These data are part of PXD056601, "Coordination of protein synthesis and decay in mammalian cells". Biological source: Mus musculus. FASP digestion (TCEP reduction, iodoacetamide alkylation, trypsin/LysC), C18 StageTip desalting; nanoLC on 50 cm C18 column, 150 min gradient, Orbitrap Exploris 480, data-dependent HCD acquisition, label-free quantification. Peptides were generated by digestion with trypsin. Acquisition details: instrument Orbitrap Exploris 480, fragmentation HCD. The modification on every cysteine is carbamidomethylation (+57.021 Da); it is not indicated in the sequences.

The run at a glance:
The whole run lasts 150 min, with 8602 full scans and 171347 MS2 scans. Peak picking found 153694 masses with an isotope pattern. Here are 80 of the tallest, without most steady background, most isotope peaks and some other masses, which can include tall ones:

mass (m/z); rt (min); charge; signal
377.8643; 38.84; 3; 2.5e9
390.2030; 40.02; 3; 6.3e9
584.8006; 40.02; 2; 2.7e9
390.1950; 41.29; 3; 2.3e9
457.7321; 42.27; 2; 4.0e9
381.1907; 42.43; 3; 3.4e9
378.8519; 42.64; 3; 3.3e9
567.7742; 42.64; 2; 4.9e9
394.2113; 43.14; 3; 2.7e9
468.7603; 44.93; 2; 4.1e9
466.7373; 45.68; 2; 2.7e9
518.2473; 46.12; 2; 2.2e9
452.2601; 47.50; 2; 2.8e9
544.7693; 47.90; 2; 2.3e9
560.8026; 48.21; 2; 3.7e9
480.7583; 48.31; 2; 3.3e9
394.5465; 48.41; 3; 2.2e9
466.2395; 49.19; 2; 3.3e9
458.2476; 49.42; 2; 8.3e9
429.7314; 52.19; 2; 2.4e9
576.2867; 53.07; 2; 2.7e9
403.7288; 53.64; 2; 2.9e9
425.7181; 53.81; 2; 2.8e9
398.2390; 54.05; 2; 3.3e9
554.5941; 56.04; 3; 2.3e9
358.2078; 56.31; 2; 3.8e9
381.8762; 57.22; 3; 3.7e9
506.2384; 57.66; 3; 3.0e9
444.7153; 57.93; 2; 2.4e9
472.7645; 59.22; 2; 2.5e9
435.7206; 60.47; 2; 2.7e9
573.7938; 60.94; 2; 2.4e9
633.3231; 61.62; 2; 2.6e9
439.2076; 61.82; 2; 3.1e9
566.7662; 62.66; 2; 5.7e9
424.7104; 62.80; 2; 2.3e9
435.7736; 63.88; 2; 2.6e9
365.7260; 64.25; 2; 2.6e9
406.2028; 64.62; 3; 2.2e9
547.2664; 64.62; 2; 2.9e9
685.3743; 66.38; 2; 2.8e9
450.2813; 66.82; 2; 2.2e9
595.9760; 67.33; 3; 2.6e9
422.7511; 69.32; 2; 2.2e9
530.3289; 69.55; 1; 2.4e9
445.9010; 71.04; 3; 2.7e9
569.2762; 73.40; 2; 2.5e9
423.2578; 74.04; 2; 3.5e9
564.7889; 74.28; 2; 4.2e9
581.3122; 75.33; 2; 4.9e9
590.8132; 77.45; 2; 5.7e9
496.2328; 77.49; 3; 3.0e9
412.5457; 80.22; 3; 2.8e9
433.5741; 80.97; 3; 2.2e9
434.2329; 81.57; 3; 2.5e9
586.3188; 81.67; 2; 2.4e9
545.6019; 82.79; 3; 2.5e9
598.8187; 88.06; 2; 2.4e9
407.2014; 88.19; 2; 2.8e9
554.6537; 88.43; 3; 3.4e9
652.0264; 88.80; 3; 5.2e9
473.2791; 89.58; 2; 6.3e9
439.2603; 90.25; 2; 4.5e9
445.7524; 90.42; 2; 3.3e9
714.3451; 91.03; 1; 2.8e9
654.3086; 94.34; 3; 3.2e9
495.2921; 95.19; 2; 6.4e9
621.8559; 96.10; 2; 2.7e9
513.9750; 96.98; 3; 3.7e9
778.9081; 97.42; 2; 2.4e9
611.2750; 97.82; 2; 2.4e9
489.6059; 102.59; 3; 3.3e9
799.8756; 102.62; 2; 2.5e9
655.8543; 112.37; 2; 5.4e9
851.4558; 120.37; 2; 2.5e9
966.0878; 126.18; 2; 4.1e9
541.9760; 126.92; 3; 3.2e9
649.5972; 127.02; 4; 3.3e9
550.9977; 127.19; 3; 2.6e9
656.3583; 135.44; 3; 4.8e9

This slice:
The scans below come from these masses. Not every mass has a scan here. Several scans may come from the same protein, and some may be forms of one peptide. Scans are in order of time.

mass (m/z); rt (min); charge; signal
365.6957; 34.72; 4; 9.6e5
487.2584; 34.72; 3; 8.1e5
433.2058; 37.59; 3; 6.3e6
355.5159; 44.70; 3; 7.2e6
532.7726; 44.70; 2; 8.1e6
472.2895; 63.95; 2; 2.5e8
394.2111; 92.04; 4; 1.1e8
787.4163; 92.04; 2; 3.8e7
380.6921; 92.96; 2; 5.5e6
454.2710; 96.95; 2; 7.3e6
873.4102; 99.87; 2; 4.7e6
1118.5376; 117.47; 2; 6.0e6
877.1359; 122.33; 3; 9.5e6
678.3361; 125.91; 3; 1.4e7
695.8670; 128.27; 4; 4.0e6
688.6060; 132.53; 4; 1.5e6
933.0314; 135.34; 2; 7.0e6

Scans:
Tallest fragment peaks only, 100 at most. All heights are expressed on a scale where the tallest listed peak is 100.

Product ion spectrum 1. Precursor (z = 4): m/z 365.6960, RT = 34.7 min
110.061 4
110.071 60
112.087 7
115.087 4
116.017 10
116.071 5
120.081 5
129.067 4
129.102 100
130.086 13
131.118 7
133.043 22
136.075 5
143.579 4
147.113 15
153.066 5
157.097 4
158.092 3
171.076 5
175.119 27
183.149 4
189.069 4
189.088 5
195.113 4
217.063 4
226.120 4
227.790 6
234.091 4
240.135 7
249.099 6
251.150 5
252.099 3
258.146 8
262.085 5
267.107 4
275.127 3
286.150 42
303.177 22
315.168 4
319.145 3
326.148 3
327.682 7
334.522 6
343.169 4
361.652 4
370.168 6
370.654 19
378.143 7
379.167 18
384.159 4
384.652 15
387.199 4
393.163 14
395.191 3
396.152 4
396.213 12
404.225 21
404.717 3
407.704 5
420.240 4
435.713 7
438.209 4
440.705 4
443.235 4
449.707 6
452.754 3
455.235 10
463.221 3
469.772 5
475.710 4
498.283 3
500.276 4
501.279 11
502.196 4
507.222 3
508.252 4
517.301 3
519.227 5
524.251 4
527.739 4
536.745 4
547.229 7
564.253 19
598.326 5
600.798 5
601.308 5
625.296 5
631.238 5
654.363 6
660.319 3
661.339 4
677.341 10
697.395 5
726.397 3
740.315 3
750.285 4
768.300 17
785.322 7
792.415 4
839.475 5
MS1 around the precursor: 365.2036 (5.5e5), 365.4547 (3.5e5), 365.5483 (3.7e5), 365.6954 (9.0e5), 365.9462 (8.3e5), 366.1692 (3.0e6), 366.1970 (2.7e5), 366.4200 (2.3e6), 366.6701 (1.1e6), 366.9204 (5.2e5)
Fragment assignments: y1 = 147.113, y4 = 517.301, y5 = 654.363, y5²⁺ = 327.682, y6²⁺ = 396.213, y7²⁺ = 452.754, y8²⁺ = 501.279, y8³⁺ = 334.522, y10³⁺ = 420.240, b8³⁺ = 315.168, y1-H2O = 129.102, y1-NH3 = 130.086, y2-H2O = 258.146, y4-NH3 = 500.276, y6-H2O²⁺ = 387.199, b7-NH3²⁺ = 395.191, immonium H = 110.071
Likeliest peptide: NSEKPLHHQLEK (almost certain, 99%)
Protein: Rho guanine nucleotide exchange factor 5 (Arhgef5, E9Q7D5)
Probably co-isolated: CTKEEHLCTQR, 4+, precursor 366.17. Ions: y1 = 175.119, b2 = 262.085, y2 = 303.177, y3 = 404.225, b4 = 519.227, y4 = 564.253, y5 = 677.341, b6 = 785.322

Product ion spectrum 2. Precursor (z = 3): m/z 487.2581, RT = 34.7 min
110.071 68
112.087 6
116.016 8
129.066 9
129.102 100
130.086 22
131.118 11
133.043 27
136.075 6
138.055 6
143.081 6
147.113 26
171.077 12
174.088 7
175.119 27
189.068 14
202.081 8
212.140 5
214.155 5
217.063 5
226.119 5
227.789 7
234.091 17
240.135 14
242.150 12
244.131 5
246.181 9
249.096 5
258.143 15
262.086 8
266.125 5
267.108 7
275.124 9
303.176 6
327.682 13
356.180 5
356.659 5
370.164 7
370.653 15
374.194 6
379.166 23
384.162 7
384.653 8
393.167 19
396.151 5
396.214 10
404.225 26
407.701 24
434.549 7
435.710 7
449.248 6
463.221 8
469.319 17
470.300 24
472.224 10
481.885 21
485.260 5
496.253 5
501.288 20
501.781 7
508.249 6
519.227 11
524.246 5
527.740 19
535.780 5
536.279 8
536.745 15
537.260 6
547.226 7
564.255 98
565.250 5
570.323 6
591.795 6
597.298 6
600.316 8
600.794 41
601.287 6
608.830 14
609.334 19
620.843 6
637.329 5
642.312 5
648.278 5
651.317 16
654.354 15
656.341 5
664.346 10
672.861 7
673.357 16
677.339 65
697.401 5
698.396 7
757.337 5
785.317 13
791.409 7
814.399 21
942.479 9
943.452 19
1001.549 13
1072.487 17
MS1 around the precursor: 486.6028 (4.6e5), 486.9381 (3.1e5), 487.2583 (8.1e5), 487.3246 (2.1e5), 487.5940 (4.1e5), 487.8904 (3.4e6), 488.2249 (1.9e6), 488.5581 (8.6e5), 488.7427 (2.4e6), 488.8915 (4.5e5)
Same neutral mass as scan 1, in a different charge state and at about the same time. Recurring here: scan 1's y1, y5, y5²⁺, y6²⁺ and y8²⁺.
Fragment assignments: y1 = 147.113, y5 = 654.354, y5²⁺ = 327.682, y6 = 791.409, y6²⁺ = 396.214, y8 = 1001.549, y8²⁺ = 501.288, y11²⁺ = 673.357, y11³⁺ = 449.248, b2 = 202.081, b9²⁺ = 536.279, y1-H2O = 129.102, y1-NH3 = 130.086, y2-H2O = 258.143, y5-NH3 = 637.329, y10-H2O²⁺ = 620.843, a2 = 174.088, immonium H = 110.071
Likeliest peptide: NSEKPLHHQLEK (almost certain, 99%)
Protein: Rho guanine nucleotide exchange factor 5 (Arhgef5, E9Q7D5)
Probably co-isolated: CTKEEHLCTQR, 3+, precursor 487.89. Ions: y1 = 175.119, b2 = 262.086, y2 = 303.176, y3 = 404.225, y4 = 564.255, y5 = 677.339, y6 = 814.399, y8 = 1072.487

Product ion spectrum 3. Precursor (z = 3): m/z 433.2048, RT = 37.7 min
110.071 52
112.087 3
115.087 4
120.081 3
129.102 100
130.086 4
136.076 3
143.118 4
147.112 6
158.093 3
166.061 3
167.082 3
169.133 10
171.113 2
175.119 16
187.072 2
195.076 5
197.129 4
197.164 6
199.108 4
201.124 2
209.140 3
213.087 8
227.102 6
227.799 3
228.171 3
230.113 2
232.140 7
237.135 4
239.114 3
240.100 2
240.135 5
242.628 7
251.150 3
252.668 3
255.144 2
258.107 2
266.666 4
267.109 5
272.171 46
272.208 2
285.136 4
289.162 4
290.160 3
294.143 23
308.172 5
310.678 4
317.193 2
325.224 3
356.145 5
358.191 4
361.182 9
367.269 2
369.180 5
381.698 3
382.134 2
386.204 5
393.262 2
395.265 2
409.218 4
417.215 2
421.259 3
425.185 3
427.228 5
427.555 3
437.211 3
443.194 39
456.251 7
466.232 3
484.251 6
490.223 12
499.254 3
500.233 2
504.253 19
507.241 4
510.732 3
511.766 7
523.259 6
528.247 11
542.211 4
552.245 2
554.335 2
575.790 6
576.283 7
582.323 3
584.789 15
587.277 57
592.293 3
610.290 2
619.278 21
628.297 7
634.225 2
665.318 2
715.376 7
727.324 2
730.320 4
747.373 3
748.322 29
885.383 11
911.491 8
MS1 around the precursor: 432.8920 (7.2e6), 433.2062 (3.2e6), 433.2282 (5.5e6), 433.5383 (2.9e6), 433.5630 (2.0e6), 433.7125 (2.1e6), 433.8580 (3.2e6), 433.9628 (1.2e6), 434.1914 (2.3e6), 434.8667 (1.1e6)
Fragment assignments: y1 = 175.119, y2 = 272.171, y4 = 484.251, y4²⁺ = 242.628, b5 = 499.254, b6 = 628.297, y1-NH3 = 158.093, b3-H2O = 255.144, b6-H2O = 610.290, immonium R-NH3 = 112.087
Likeliest peptide: SGKPEEADPDPR (highly likely, 90%)
Protein: Replication termination factor 2 (Rtf2, Q99K95)

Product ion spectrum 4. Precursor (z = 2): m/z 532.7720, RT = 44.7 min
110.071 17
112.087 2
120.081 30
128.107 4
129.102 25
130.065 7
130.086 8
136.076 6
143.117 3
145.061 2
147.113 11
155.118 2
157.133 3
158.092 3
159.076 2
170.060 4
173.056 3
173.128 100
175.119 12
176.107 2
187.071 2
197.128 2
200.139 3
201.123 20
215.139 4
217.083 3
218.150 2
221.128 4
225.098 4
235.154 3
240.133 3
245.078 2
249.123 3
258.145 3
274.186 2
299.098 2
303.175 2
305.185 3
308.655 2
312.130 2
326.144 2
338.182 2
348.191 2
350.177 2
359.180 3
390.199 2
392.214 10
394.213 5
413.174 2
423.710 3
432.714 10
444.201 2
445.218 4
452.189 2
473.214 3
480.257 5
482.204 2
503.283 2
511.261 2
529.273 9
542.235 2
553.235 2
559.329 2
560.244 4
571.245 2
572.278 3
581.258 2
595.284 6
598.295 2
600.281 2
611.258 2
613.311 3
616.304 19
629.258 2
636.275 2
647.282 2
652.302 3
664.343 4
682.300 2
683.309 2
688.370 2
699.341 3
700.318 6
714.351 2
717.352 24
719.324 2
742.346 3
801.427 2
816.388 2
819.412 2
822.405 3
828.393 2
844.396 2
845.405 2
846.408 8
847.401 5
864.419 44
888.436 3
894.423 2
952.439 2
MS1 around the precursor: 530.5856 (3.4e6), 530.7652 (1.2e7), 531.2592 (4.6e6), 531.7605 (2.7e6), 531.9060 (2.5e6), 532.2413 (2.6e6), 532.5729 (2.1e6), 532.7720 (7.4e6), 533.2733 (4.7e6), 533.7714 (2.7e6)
Fragment assignments: y1 = 147.113, y2 = 218.150, y3 = 305.185, y4 = 392.214, y5 = 529.273, y6 = 616.304, y6²⁺ = 308.655, y7 = 717.352, y7²⁺ = 359.180, y8 = 864.419, y8²⁺ = 432.714, b2 = 201.123, b3 = 348.191, b8 = 847.401, y1-H2O = 129.102, y1-NH3 = 130.086, y2-H2O = 200.139, y5-H2O = 511.261, y6-H2O = 598.295, y7-H2O = 699.341, y7-H2O²⁺ = 350.177, y8-H2O = 846.408, y8-H2O²⁺ = 423.710, b7-H2O = 742.346, a2 = 173.128, SA internal = 159.076, FT-CO internal = 221.128, SH internal = 225.098, FT internal = 249.123, SHS internal = 312.130, TSH internal = 326.144, TSHS internal = 413.174, FTSH internal = 473.214, immonium H = 110.071, immonium F = 120.081
Likeliest peptide: SIFTSHSSAK (almost certain, 99%)
Protein: Replication termination factor 2 (Rtf2, Q99K95)

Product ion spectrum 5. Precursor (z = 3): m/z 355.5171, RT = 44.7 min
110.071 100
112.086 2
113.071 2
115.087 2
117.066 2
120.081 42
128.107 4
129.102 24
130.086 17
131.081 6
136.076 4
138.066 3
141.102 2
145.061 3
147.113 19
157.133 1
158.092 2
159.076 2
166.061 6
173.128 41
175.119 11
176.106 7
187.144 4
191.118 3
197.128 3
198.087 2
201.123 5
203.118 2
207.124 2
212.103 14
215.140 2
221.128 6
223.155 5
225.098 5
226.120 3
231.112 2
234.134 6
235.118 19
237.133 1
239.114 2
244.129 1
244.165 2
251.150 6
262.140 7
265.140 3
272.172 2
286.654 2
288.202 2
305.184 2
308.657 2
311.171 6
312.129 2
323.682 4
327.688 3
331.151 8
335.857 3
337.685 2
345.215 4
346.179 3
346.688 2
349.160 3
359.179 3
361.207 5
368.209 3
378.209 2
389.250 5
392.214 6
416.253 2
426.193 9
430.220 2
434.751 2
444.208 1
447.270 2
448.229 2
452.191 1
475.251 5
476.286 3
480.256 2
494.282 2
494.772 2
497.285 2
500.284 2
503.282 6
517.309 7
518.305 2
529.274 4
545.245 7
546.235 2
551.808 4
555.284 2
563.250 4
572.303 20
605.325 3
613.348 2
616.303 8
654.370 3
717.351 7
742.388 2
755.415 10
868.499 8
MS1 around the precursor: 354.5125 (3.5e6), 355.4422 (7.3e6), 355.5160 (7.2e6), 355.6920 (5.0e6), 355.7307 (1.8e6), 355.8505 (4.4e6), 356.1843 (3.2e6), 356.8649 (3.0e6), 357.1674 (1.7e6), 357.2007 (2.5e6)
The same neutral mass as scan 4, in a different charge state and at about the same time. Shared peaks include that scan's y1, y3, y4, y5, y6, y6²⁺, y7 and y7²⁺.
Fragment assignments: y1 = 147.113, y3 = 305.184, y4 = 392.214, y5 = 529.274, y5²⁺ = 265.140, y6 = 616.303, y6²⁺ = 308.657, y7 = 717.351, y7²⁺ = 359.179, b2 = 201.123, y1-H2O = 129.102, y1-NH3 = 130.086, y9-H2O²⁺ = 480.256, a2 = 173.128, SH internal = 225.098, SHS internal = 312.129, immonium H = 110.071, immonium F = 120.081
Likeliest peptide: SIFTSHSSAK (almost certain, 99%)
Protein: Replication termination factor 2 (Rtf2, Q99K95)
Probably co-isolated: TGSAPHLTHQTLR, 4+, precursor 355.44. Ions: b2 = 159.076, y1 = 175.119, y2 = 288.202, y3 = 389.250, y4 = 517.309, y5 = 654.370, y6 = 755.415, y7 = 868.499

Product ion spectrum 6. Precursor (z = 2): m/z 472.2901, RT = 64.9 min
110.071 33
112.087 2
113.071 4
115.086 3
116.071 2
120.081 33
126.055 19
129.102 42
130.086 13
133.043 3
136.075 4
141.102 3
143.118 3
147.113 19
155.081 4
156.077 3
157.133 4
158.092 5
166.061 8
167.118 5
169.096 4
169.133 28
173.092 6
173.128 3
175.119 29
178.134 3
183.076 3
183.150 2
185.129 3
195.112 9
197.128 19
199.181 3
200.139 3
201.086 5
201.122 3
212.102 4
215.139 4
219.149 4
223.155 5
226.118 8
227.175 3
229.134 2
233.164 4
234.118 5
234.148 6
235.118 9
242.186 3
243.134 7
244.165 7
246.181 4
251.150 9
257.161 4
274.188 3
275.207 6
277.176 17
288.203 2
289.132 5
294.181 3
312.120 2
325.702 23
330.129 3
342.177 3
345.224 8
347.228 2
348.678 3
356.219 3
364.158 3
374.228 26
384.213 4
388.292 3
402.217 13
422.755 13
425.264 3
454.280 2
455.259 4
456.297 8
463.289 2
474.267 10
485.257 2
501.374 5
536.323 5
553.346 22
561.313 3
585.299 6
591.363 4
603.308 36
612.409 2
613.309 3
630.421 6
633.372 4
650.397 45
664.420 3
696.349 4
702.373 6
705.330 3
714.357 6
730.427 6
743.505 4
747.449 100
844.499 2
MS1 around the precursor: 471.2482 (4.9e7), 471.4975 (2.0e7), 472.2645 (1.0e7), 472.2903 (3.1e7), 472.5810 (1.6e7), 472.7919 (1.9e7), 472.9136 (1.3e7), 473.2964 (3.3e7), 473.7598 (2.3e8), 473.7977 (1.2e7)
Fragment assignments: no assignments
Likeliest peptide: unassigned

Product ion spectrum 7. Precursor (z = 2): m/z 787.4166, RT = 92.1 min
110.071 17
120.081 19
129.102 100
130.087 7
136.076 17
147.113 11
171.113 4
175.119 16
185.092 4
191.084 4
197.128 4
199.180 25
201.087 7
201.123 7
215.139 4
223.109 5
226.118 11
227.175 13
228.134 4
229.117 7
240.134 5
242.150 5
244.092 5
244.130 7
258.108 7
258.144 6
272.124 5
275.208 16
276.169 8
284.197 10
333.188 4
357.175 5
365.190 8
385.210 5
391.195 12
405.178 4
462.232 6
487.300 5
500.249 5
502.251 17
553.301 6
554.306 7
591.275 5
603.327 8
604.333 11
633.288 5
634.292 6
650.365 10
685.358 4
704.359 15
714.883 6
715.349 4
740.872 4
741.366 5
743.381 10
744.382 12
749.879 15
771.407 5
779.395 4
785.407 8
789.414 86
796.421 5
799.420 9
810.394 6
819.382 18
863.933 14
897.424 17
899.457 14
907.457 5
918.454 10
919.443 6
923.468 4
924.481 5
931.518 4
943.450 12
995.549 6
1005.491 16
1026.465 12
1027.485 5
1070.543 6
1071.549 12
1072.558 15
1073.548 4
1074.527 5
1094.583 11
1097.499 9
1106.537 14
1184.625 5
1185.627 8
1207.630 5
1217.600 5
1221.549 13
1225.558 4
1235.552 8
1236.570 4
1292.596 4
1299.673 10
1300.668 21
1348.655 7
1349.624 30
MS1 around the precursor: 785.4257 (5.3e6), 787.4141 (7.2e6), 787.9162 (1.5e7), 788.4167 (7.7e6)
Fragment assignments: y1 = 147.113, y2 = 275.208, y4 = 553.301, y7 = 923.468, y8 = 1070.543, b2 = 276.169, b3 = 391.195, b6 = 779.395, y1-H2O = 129.102, y1-NH3 = 130.087, immonium F = 120.081, immonium Y = 136.076
Likeliest peptide: FKDIFQEIYDKK (highly likely, 90%)
Protein: Isocitrate dehydrogenase [NADP] cytoplasmic (Idh1, O88844)

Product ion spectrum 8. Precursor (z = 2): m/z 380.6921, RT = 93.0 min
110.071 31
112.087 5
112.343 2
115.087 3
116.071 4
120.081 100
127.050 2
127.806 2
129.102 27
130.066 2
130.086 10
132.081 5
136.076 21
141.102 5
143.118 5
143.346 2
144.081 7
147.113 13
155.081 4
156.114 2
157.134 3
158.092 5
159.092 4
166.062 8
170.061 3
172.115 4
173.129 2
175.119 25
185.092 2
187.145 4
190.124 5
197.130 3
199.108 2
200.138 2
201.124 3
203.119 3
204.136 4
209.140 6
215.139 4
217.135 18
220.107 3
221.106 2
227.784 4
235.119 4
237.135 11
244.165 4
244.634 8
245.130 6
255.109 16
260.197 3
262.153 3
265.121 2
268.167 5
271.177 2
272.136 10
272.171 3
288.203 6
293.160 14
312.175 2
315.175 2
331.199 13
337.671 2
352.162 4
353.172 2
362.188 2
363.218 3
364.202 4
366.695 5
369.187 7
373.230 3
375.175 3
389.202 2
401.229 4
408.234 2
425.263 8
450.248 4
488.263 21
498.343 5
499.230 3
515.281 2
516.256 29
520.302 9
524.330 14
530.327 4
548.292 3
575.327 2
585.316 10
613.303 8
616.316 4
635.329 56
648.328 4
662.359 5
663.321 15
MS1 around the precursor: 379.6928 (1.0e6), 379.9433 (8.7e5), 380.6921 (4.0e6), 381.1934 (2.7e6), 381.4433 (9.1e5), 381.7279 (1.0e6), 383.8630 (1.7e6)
Fragment assignments: y1 = 175.119, y2 = 262.153, y6 = 663.321, b2 = 155.081, b5 = 499.230, y1-NH3 = 158.092, y3-H2O = 315.175, immonium R-NH3 = 112.087, immonium W = 159.092
Likeliest peptide: PGSWASR (less likely, 30%)

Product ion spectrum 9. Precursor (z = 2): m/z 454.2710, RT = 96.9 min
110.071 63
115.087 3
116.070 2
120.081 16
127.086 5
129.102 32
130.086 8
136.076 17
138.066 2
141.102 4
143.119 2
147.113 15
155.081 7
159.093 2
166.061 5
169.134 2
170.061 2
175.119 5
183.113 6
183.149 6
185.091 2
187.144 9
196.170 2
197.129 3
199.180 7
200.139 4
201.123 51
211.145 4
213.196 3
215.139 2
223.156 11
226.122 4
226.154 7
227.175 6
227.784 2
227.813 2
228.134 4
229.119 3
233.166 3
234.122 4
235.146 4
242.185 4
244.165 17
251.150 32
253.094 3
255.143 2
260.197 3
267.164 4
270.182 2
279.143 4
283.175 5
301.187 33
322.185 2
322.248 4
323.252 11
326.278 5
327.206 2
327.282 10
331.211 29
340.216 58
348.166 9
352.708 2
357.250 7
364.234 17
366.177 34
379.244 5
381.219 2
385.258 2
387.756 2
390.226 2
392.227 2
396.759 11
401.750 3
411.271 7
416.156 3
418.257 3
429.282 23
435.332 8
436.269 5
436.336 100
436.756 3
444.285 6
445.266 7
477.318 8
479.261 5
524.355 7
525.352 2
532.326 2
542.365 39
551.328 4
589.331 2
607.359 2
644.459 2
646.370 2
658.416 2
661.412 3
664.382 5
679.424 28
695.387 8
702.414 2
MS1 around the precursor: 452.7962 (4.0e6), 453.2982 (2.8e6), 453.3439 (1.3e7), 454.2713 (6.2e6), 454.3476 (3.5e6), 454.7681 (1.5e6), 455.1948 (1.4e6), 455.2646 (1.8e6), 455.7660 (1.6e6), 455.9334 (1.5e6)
Fragment assignments: y1 = 147.113, y2 = 244.165, y3 = 301.187, y4 = 429.282, y5 = 542.365, b3 = 366.177, b4 = 479.261, b5 = 607.359, b6 = 664.382, b7²⁺ = 381.219, y1-H2O = 129.102, y1-NH3 = 130.086, y2-H2O = 226.154, y3-H2O = 283.175, y4-H2O = 411.271, b3-H2O = 348.166, b6-H2O = 646.370, precursor-H2O²⁺ = 445.266, immonium H = 110.071
Likeliest peptide: HEVLKGPK (more likely than not, 65%); else HELVKGPK (less likely, 10%)
Two adjacent residues could be the other way round.

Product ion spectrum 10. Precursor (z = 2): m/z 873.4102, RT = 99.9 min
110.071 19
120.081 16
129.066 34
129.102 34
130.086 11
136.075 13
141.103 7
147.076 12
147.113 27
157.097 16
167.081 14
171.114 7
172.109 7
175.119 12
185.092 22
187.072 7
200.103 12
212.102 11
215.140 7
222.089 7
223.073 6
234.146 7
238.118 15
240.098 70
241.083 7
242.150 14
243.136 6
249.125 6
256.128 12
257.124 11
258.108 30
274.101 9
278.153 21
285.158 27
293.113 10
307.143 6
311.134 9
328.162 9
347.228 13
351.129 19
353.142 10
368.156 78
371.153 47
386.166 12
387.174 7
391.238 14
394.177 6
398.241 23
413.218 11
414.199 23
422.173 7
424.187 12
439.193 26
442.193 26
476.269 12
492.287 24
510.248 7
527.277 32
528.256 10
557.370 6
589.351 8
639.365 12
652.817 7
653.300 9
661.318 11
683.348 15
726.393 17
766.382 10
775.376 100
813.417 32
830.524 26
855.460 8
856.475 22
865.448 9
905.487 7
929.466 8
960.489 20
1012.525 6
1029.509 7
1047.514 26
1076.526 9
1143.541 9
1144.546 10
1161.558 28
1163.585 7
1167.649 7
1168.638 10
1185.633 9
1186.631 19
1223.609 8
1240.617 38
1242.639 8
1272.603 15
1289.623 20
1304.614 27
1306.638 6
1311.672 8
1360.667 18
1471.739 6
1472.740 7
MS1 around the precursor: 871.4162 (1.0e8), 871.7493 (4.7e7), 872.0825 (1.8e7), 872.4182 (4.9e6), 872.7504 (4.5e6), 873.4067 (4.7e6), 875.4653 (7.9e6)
Fragment assignments: y1 = 147.113, y2 = 278.153, y3 = 391.238, y4 = 492.287, y5 = 639.365, y6 = 726.393, y7 = 813.417, y8 = 960.489, y9 = 1047.514, y10 = 1161.558, y11 = 1289.623, y12 = 1360.667, b2 = 258.108, b3 = 386.166, y1-H2O = 129.102, y1-NH3 = 130.086, y9-H2O = 1029.509, y10-H2O = 1143.541, y10-NH3 = 1144.546, y11-NH3 = 1272.603, b2-H2O = 240.098, b2-NH3 = 241.083, b3-H2O = 368.156, b4-H2O = 439.193, QQA internal = 328.162, immonium F = 120.081
Likeliest peptide: EQQAQNSFSSFTLMK (almost certain, 99%)
Protein: N-acetyl-D-glucosamine kinase (Nagk, Q9QZ08)

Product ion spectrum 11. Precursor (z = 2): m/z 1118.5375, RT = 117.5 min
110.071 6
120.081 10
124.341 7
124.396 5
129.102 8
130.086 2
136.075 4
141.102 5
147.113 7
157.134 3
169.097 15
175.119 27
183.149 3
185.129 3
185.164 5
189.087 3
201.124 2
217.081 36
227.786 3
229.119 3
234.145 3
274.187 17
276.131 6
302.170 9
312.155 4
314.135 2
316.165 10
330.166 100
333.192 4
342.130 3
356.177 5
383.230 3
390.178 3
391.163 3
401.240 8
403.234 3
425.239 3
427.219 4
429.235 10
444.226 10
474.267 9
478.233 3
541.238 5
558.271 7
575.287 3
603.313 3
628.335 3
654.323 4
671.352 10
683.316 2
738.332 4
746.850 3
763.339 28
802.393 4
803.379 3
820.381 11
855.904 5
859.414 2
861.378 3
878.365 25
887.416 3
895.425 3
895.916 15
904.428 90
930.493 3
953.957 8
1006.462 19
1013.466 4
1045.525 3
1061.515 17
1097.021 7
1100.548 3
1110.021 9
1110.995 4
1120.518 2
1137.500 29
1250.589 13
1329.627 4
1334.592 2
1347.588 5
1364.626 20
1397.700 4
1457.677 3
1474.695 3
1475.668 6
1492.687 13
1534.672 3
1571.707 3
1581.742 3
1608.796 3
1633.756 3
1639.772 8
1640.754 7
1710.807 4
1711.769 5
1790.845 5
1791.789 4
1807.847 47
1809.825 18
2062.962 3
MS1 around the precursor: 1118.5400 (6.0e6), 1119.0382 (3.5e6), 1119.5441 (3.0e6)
Fragment assignments: y1 = 175.119, y2 = 274.187, y3 = 403.234, y4 = 474.267, y5 = 603.313, y6 = 763.339, y7 = 878.365, y8 = 1006.462, y9 = 1137.500, y10 = 1250.589, y11 = 1364.626, y12 = 1492.687, y12²⁺ = 746.850, y13 = 1639.772, y13²⁺ = 820.381, y14 = 1710.807, y14²⁺ = 855.904, y15 = 1807.847, y15²⁺ = 904.428, y16²⁺ = 953.957, b2 = 217.081, b3 = 330.166, b4 = 429.235, b14 = 1633.756, y11-NH3 = 1347.588, y12-NH3 = 1475.668, y12-NH3²⁺ = 738.332, y15-H2O²⁺ = 895.425, y15-NH3²⁺ = 895.916, b3-H2O = 312.155, b12-NH3²⁺ = 671.352, a2 = 189.087, a3 = 302.170, a4 = 401.240, precursor-NH3²⁺ = 1110.021, PA-CO internal = 141.102, PA internal = 169.097, DL-CO internal = 201.124, DL internal = 229.119, PAF internal = 316.165, FQN internal = 390.178, DLVP internal = 425.239, PAFQ internal = 444.226, PAFQN internal = 558.271, immonium F = 120.081
Likeliest peptide: TDLVPAFQNLMKDCEAEVR (almost certain, 99%)
Protein: Serine/threonine-protein phosphatase 2A 65 kDa regulatory subunit A alpha isoform (Ppp2r1a, Q76MZ3)

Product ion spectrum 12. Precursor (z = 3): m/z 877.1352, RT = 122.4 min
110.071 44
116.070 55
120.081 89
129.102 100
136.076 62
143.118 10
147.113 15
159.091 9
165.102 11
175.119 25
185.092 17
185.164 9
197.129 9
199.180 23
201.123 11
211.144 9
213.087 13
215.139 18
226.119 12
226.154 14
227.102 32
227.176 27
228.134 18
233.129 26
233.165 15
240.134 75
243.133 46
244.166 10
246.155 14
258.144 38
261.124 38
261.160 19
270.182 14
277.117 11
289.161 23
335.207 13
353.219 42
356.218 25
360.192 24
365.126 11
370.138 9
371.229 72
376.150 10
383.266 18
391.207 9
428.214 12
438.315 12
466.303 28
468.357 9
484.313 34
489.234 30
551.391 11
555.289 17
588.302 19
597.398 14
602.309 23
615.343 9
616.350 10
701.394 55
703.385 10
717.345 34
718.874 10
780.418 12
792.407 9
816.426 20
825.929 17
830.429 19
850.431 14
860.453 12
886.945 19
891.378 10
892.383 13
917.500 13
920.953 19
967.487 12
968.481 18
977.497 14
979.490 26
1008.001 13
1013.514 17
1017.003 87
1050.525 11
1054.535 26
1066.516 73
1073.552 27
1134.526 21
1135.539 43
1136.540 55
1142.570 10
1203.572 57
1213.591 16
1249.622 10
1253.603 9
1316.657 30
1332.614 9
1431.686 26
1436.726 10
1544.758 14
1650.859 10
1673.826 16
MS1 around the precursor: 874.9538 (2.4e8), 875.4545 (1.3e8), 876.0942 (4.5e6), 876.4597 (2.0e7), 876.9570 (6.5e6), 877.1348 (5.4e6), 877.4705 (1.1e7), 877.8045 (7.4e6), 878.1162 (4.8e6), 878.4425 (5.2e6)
Fragment assignments: y1 = 175.119, y2 = 289.161, y5 = 588.302, y6 = 701.394, y7 = 816.426, y8 = 979.490, y9 = 1066.516, y10 = 1203.572, y11 = 1316.657, y12 = 1431.686, y13 = 1544.758, y14 = 1673.826, y15²⁺ = 886.945, y16²⁺ = 968.481, y17²⁺ = 1017.003, y18²⁺ = 1073.552, b2 = 258.144, b3 = 371.229, b4 = 484.313, b5 = 597.398, y17-H2O²⁺ = 1008.001, b2-H2O = 240.134, b3-H2O = 353.219, b4-H2O = 466.303, LI-CO internal = 199.180, LP internal = 211.144, EL-CO internal = 215.139, LI internal = 227.176, PY-CO internal = 233.129, EL internal = 243.133, PY internal = 261.124, PYV internal = 360.192, KLIL internal = 468.357, PYVE internal = 489.234, PYVELD internal = 717.345, immonium H = 110.071, immonium Y = 136.076
Likeliest peptide: EKLILPYVELDLHSYDLGIENR (almost certain, 99%)
Protein: Isocitrate dehydrogenase [NADP] cytoplasmic (Idh1, O88844)
Probably co-isolated: FCGFQVLEPQLVYSIGHTPPDAR, 3+, precursor 877.77. Ions: y2 = 246.155, b3 = 365.126, y5 = 555.289, y11 = 1213.591, y15 = 1650.859

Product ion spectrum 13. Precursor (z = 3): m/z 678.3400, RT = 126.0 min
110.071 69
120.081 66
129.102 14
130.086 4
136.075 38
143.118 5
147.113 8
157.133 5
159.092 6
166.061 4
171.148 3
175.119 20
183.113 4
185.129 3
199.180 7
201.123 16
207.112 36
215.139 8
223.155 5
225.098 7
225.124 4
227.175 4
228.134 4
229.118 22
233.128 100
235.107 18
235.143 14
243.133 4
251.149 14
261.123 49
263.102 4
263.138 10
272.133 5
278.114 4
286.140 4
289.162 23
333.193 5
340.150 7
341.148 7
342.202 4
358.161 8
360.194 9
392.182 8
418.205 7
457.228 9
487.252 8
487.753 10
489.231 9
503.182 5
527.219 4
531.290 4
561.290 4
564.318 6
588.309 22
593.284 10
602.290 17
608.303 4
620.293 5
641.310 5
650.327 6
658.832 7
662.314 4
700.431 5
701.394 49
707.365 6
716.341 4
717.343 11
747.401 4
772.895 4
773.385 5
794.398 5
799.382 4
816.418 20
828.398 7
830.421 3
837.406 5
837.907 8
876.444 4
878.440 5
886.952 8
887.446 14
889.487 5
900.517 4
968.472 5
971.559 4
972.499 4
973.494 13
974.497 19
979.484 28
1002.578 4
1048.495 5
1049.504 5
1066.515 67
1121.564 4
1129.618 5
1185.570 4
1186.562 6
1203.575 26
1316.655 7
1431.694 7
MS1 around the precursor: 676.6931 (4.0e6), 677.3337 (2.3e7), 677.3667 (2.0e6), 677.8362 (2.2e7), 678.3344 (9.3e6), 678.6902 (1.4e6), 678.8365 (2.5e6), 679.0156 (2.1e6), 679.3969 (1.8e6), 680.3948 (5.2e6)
Against scan 12, this peptide measures about 596.39 Da lighter. Shared peaks include scan 12's y7, y8, y9, y10, y11, y12, y15²⁺ and y16²⁺.
Fragment assignments: y1 = 175.119, y2 = 289.162, y3 = 418.205, y4 = 531.290, y5 = 588.309, y6 = 701.394, y7 = 816.418, y8 = 979.484, y9 = 1066.515, y10 = 1203.575, y10²⁺ = 602.290, y11 = 1316.655, y11²⁺ = 658.832, y12 = 1431.694, y12²⁺ = 716.341, y13²⁺ = 772.895, y14²⁺ = 837.406, y15²⁺ = 886.952, y16²⁺ = 968.472, b2 = 261.123, b3 = 360.194, b4 = 489.231, b6 = 717.343, b7 = 830.421, y2-NH3 = 272.133, y5-NH3²⁺ = 286.140, y7-NH3 = 799.382, y9-H2O = 1048.495, y10-H2O = 1185.570, y10-NH3 = 1186.562, y10-H2O²⁺ = 593.284, y11-NH3²⁺ = 650.327, y14-H2O²⁺ = 828.398, y15-NH3²⁺ = 878.440, a2 = 233.128, VE-CO internal = 201.123, EL-CO internal = 215.139, LH-CO internal = 223.155, HS internal = 225.098, EL-H2O internal = 225.124, VE internal = 229.118, YV-CO internal = 235.143, EL internal = 243.133, LH internal = 251.149, YV internal = 263.138, ELD-H2O internal = 340.150, VEL internal = 342.202, ELD internal = 358.161, YVE internal = 392.182, VELD internal = 457.228, immonium H = 110.071, immonium Y = 136.075, y14²⁺+i = 837.907, y15²⁺+i = 887.446, y9-H2O+i = 1049.504
Likeliest peptide: PYVELDLHSYDLGIENR (almost certain, 99%)
Protein: Isocitrate dehydrogenase [NADP] cytoplasmic (Idh1, O88844)

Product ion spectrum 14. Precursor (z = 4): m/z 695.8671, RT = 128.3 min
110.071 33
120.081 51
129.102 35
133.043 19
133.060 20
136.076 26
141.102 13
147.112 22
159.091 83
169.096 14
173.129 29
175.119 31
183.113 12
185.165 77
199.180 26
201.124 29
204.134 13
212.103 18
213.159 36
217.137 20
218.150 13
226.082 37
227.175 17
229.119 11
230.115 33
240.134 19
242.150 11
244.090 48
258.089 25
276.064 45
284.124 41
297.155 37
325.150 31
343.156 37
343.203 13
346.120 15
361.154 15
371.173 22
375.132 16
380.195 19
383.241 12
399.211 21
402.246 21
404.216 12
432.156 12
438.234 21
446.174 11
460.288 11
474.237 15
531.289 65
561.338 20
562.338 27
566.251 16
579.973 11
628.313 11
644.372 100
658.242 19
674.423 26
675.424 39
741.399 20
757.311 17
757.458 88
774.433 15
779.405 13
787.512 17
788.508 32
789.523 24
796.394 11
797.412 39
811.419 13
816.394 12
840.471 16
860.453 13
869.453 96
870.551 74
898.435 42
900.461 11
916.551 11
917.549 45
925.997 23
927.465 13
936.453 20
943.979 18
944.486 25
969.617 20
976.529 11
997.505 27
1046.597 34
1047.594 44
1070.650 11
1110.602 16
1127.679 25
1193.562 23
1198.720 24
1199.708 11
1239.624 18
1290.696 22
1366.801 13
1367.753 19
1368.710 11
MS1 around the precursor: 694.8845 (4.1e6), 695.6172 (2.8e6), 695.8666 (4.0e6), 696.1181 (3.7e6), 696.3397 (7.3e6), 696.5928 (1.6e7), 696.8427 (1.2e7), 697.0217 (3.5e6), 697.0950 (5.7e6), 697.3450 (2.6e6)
Fragment assignments: y1 = 147.112, y3 = 383.241, y7 = 811.419, y8 = 898.435, y9 = 997.505, y10 = 1110.602, y11 = 1239.624, y12 = 1367.753, y15²⁺ = 869.453, y15³⁺ = 579.973, y16²⁺ = 925.997, b2 = 244.090, b3 = 343.156, b7 = 816.394, y1-H2O = 129.102, y15-H2O²⁺ = 860.453, b2-H2O = 226.082, b3-H2O = 325.150, b4-H2O = 438.234, b17-NH3²⁺ = 976.529, MTQ internal = 361.154, LPC internal = 371.173, IMTQ internal = 474.237, PCIKE internal = 628.313, PCIKEL internal = 741.399, immonium H = 110.071, immonium C(cam) = 133.043
Likeliest peptide: ENVIMTQILPCIKELVSDANQHVK at M+1 (almost certain, 99%)
Protein: Serine/threonine-protein phosphatase 2A 65 kDa regulatory subunit A alpha isoform (Ppp2r1a, Q76MZ3)

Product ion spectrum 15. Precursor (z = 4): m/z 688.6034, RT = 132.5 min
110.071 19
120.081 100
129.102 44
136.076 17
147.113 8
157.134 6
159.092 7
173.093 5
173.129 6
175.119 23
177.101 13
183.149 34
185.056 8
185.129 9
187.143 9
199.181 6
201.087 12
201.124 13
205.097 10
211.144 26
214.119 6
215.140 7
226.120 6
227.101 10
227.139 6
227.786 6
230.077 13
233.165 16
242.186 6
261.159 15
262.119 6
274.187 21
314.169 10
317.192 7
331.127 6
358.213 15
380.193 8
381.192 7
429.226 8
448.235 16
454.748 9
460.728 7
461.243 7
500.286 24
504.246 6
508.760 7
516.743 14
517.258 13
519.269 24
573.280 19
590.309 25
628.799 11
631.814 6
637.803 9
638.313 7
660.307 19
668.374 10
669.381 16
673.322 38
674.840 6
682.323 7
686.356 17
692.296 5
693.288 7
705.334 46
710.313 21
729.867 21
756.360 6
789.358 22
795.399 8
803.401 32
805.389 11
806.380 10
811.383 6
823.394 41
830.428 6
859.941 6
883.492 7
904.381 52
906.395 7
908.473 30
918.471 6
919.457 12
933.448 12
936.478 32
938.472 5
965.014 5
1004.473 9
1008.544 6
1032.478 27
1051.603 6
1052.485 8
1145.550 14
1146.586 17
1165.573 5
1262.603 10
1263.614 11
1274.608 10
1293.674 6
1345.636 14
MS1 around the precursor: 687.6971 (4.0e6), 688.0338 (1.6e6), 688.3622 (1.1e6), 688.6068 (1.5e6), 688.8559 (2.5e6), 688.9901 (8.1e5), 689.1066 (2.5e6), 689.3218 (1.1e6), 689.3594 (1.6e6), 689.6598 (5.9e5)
Fragment assignments: y1 = 175.119, y2 = 274.187, y4 = 500.286, y5 = 660.307, y6 = 789.358, y7 = 904.381, y8 = 1032.478, y8²⁺ = 516.743, y9 = 1145.550, y9²⁺ = 573.280, y10 = 1274.608, y10²⁺ = 637.803, y11 = 1345.636, y11²⁺ = 673.322, y12²⁺ = 729.867, y13²⁺ = 803.401, y14²⁺ = 859.941, y15²⁺ = 908.473, y16²⁺ = 965.014, b2 = 230.077, b3 = 331.127, b6 = 710.313, b7 = 823.394, b8 = 936.478, b11 = 1293.674, y10-H2O²⁺ = 628.799, b6-H2O = 692.296, b6-NH3 = 693.288, b7-H2O = 805.389, b7-NH3 = 806.380, b8-H2O = 918.471, b8-NH3 = 919.457, b9-NH3²⁺ = 508.760, a7 = 795.399, LA-CO internal = 157.134, AQ[+0.9840]-CO internal = 173.093, LP-CO internal = 183.149, LA internal = 185.129, TI-CO internal = 187.143, AQ[+0.9840] internal = 201.087, LP internal = 211.144, TI internal = 215.140, PE internal = 227.101, LF-CO internal = 233.165, LK internal = 242.186, LF internal = 261.159, LAQ[+0.9840] internal = 314.169, PLF internal = 358.213, IEH internal = 380.193, FLAQ[+0.9840] internal = 461.243, immonium H = 110.071, immonium F = 120.081
Likeliest peptide: DNTIEHLLPLFLAQ[+0.9840]LKDECPEVR (almost certain, 99%)
Protein: Serine/threonine-protein phosphatase 2A 65 kDa regulatory subunit A alpha isoform (Ppp2r1a, Q76MZ3)

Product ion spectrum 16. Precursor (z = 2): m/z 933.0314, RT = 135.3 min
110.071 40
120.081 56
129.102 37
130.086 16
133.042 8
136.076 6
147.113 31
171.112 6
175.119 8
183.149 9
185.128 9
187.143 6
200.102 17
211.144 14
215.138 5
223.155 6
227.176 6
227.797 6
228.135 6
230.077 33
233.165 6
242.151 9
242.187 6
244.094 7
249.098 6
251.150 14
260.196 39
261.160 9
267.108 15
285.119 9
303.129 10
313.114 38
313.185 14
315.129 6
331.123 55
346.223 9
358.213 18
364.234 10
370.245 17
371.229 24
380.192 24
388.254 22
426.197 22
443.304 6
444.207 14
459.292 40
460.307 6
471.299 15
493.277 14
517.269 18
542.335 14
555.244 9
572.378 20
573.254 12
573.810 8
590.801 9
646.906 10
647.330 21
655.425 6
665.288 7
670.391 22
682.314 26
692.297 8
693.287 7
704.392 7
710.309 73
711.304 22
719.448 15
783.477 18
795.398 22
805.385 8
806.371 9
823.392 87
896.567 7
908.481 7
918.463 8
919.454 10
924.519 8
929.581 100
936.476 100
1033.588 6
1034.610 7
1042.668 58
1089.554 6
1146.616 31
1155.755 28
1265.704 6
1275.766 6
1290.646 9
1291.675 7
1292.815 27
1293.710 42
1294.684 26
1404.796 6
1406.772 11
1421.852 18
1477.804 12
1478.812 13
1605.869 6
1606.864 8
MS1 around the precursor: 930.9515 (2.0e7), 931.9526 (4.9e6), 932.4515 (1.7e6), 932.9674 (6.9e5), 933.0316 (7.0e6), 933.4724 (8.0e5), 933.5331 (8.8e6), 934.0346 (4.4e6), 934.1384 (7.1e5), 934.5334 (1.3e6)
Against scan 15, this peptide measures about 886.34 Da lighter. The peaks in common include scan 15's b2, b3, b6, b7 and b8. Shifted by that mass: scan 15's y11 to 459.292 (y4 here).
Fragment assignments: y1 = 147.113, y2 = 260.196, y3 = 388.254, y4 = 459.292, y5 = 572.378, y6 = 719.448, y8 = 929.581, y9 = 1042.668, y10 = 1155.755, y11 = 1292.815, y11²⁺ = 646.906, y12 = 1421.852, b2 = 230.077, b3 = 331.123, b4 = 444.207, b5 = 573.254, b6 = 710.309, b7 = 823.392, b8 = 936.476, b9²⁺ = 517.269, b10 = 1146.616, b10²⁺ = 573.810, b12 = 1406.772, b13 = 1477.804, b14 = 1605.869, y1-H2O = 129.102, y1-NH3 = 130.086, y2-H2O = 242.187, y3-H2O = 370.245, y3-NH3 = 371.229, b3-H2O = 313.114, b4-H2O = 426.197, b5-H2O = 555.244, b6-H2O = 692.297, b6-NH3 = 693.287, b7-H2O = 805.385, b7-NH3 = 806.371, b8-H2O = 918.463, b8-NH3 = 919.454, a3 = 303.129, a6 = 682.314, a7 = 795.398, a8 = 908.481, precursor-NH3²⁺ = 924.519, LP-CO internal = 183.149, LA internal = 185.128, TI-CO internal = 187.143, AQ internal = 200.102, LP internal = 211.144, TI internal = 215.138, HL-CO internal = 223.155, LL internal = 227.176, LF-CO internal = 233.165, QL internal = 242.151, EH-H2O internal = 249.098, HL internal = 251.150, LF internal = 261.160, EH internal = 267.108, LAQ internal = 313.185, PLF internal = 358.213, HLL internal = 364.234, IEH internal = 380.192, LPLF internal = 471.299, IEHL internal = 493.277, PLFLA internal = 542.335, PLFLAQ internal = 670.391, immonium H = 110.071, immonium F = 120.081, b13+i = 1478.812, b14+i = 1606.864
Likeliest peptide: DNTIEHLLPLFLAQLK (almost certain, 99%)
Protein: Serine/threonine-protein phosphatase 2A 65 kDa regulatory subunit A alpha isoform (Ppp2r1a, Q76MZ3)

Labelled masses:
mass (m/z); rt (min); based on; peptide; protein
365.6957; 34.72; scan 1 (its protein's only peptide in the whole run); NSEKPLHHQLEK; Arhgef5 (rests on one peptide)
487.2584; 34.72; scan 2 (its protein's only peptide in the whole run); NSEKPLHHQLEK; Arhgef5 (rests on one peptide)
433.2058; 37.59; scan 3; SGKPEEADPDPR; Rtf2
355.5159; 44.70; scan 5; SIFTSHSSAK; Rtf2
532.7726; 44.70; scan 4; SIFTSHSSAK; Rtf2
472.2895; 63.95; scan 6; unlabelled; -
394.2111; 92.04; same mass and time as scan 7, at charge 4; FKDIFQEIYDKK; Idh1
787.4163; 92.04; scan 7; FKDIFQEIYDKK; Idh1
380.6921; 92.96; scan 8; PGSWASR (only a guess); -
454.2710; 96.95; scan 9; HEVLKGPK (uncertain); -
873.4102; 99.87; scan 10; EQQAQNSFSSFTLMK; Nagk
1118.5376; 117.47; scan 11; TDLVPAFQNLMKDCEAEVR; Ppp2r1a
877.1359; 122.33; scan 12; EKLILPYVELDLHSYDLGIENR; Idh1
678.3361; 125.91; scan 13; PYVELDLHSYDLGIENR; Idh1
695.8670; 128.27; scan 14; ENVIMTQILPCIKELVSDANQHVK at M+1; Ppp2r1a
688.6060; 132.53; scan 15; DNTIEHLLPLFLAQ[+0.9840]LKDECPEVR; Ppp2r1a
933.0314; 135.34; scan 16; DNTIEHLLPLFLAQLK; Ppp2r1a

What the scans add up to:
- Scans 3, 4 and 5: 2 peptides of Replication termination factor 2 (Rtf2, Q99K95). These scans cover residues 226-237 and 281-290 of its 307 residues.
- Scans 7, 12 and 13: 3 peptides of Isocitrate dehydrogenase [NADP] cytoplasmic (Idh1, O88844). These scans cover residues 28-49 and 223-234 of its 414 residues.
- Scans 11, 14, 15 and 16: 4 peptides of Serine/threonine-protein phosphatase 2A 65 kDa regulatory subunit A alpha isoform (Ppp2r1a, Q76MZ3). These scans cover residues 281-299, 319-342 and 359-381 of its 589 residues.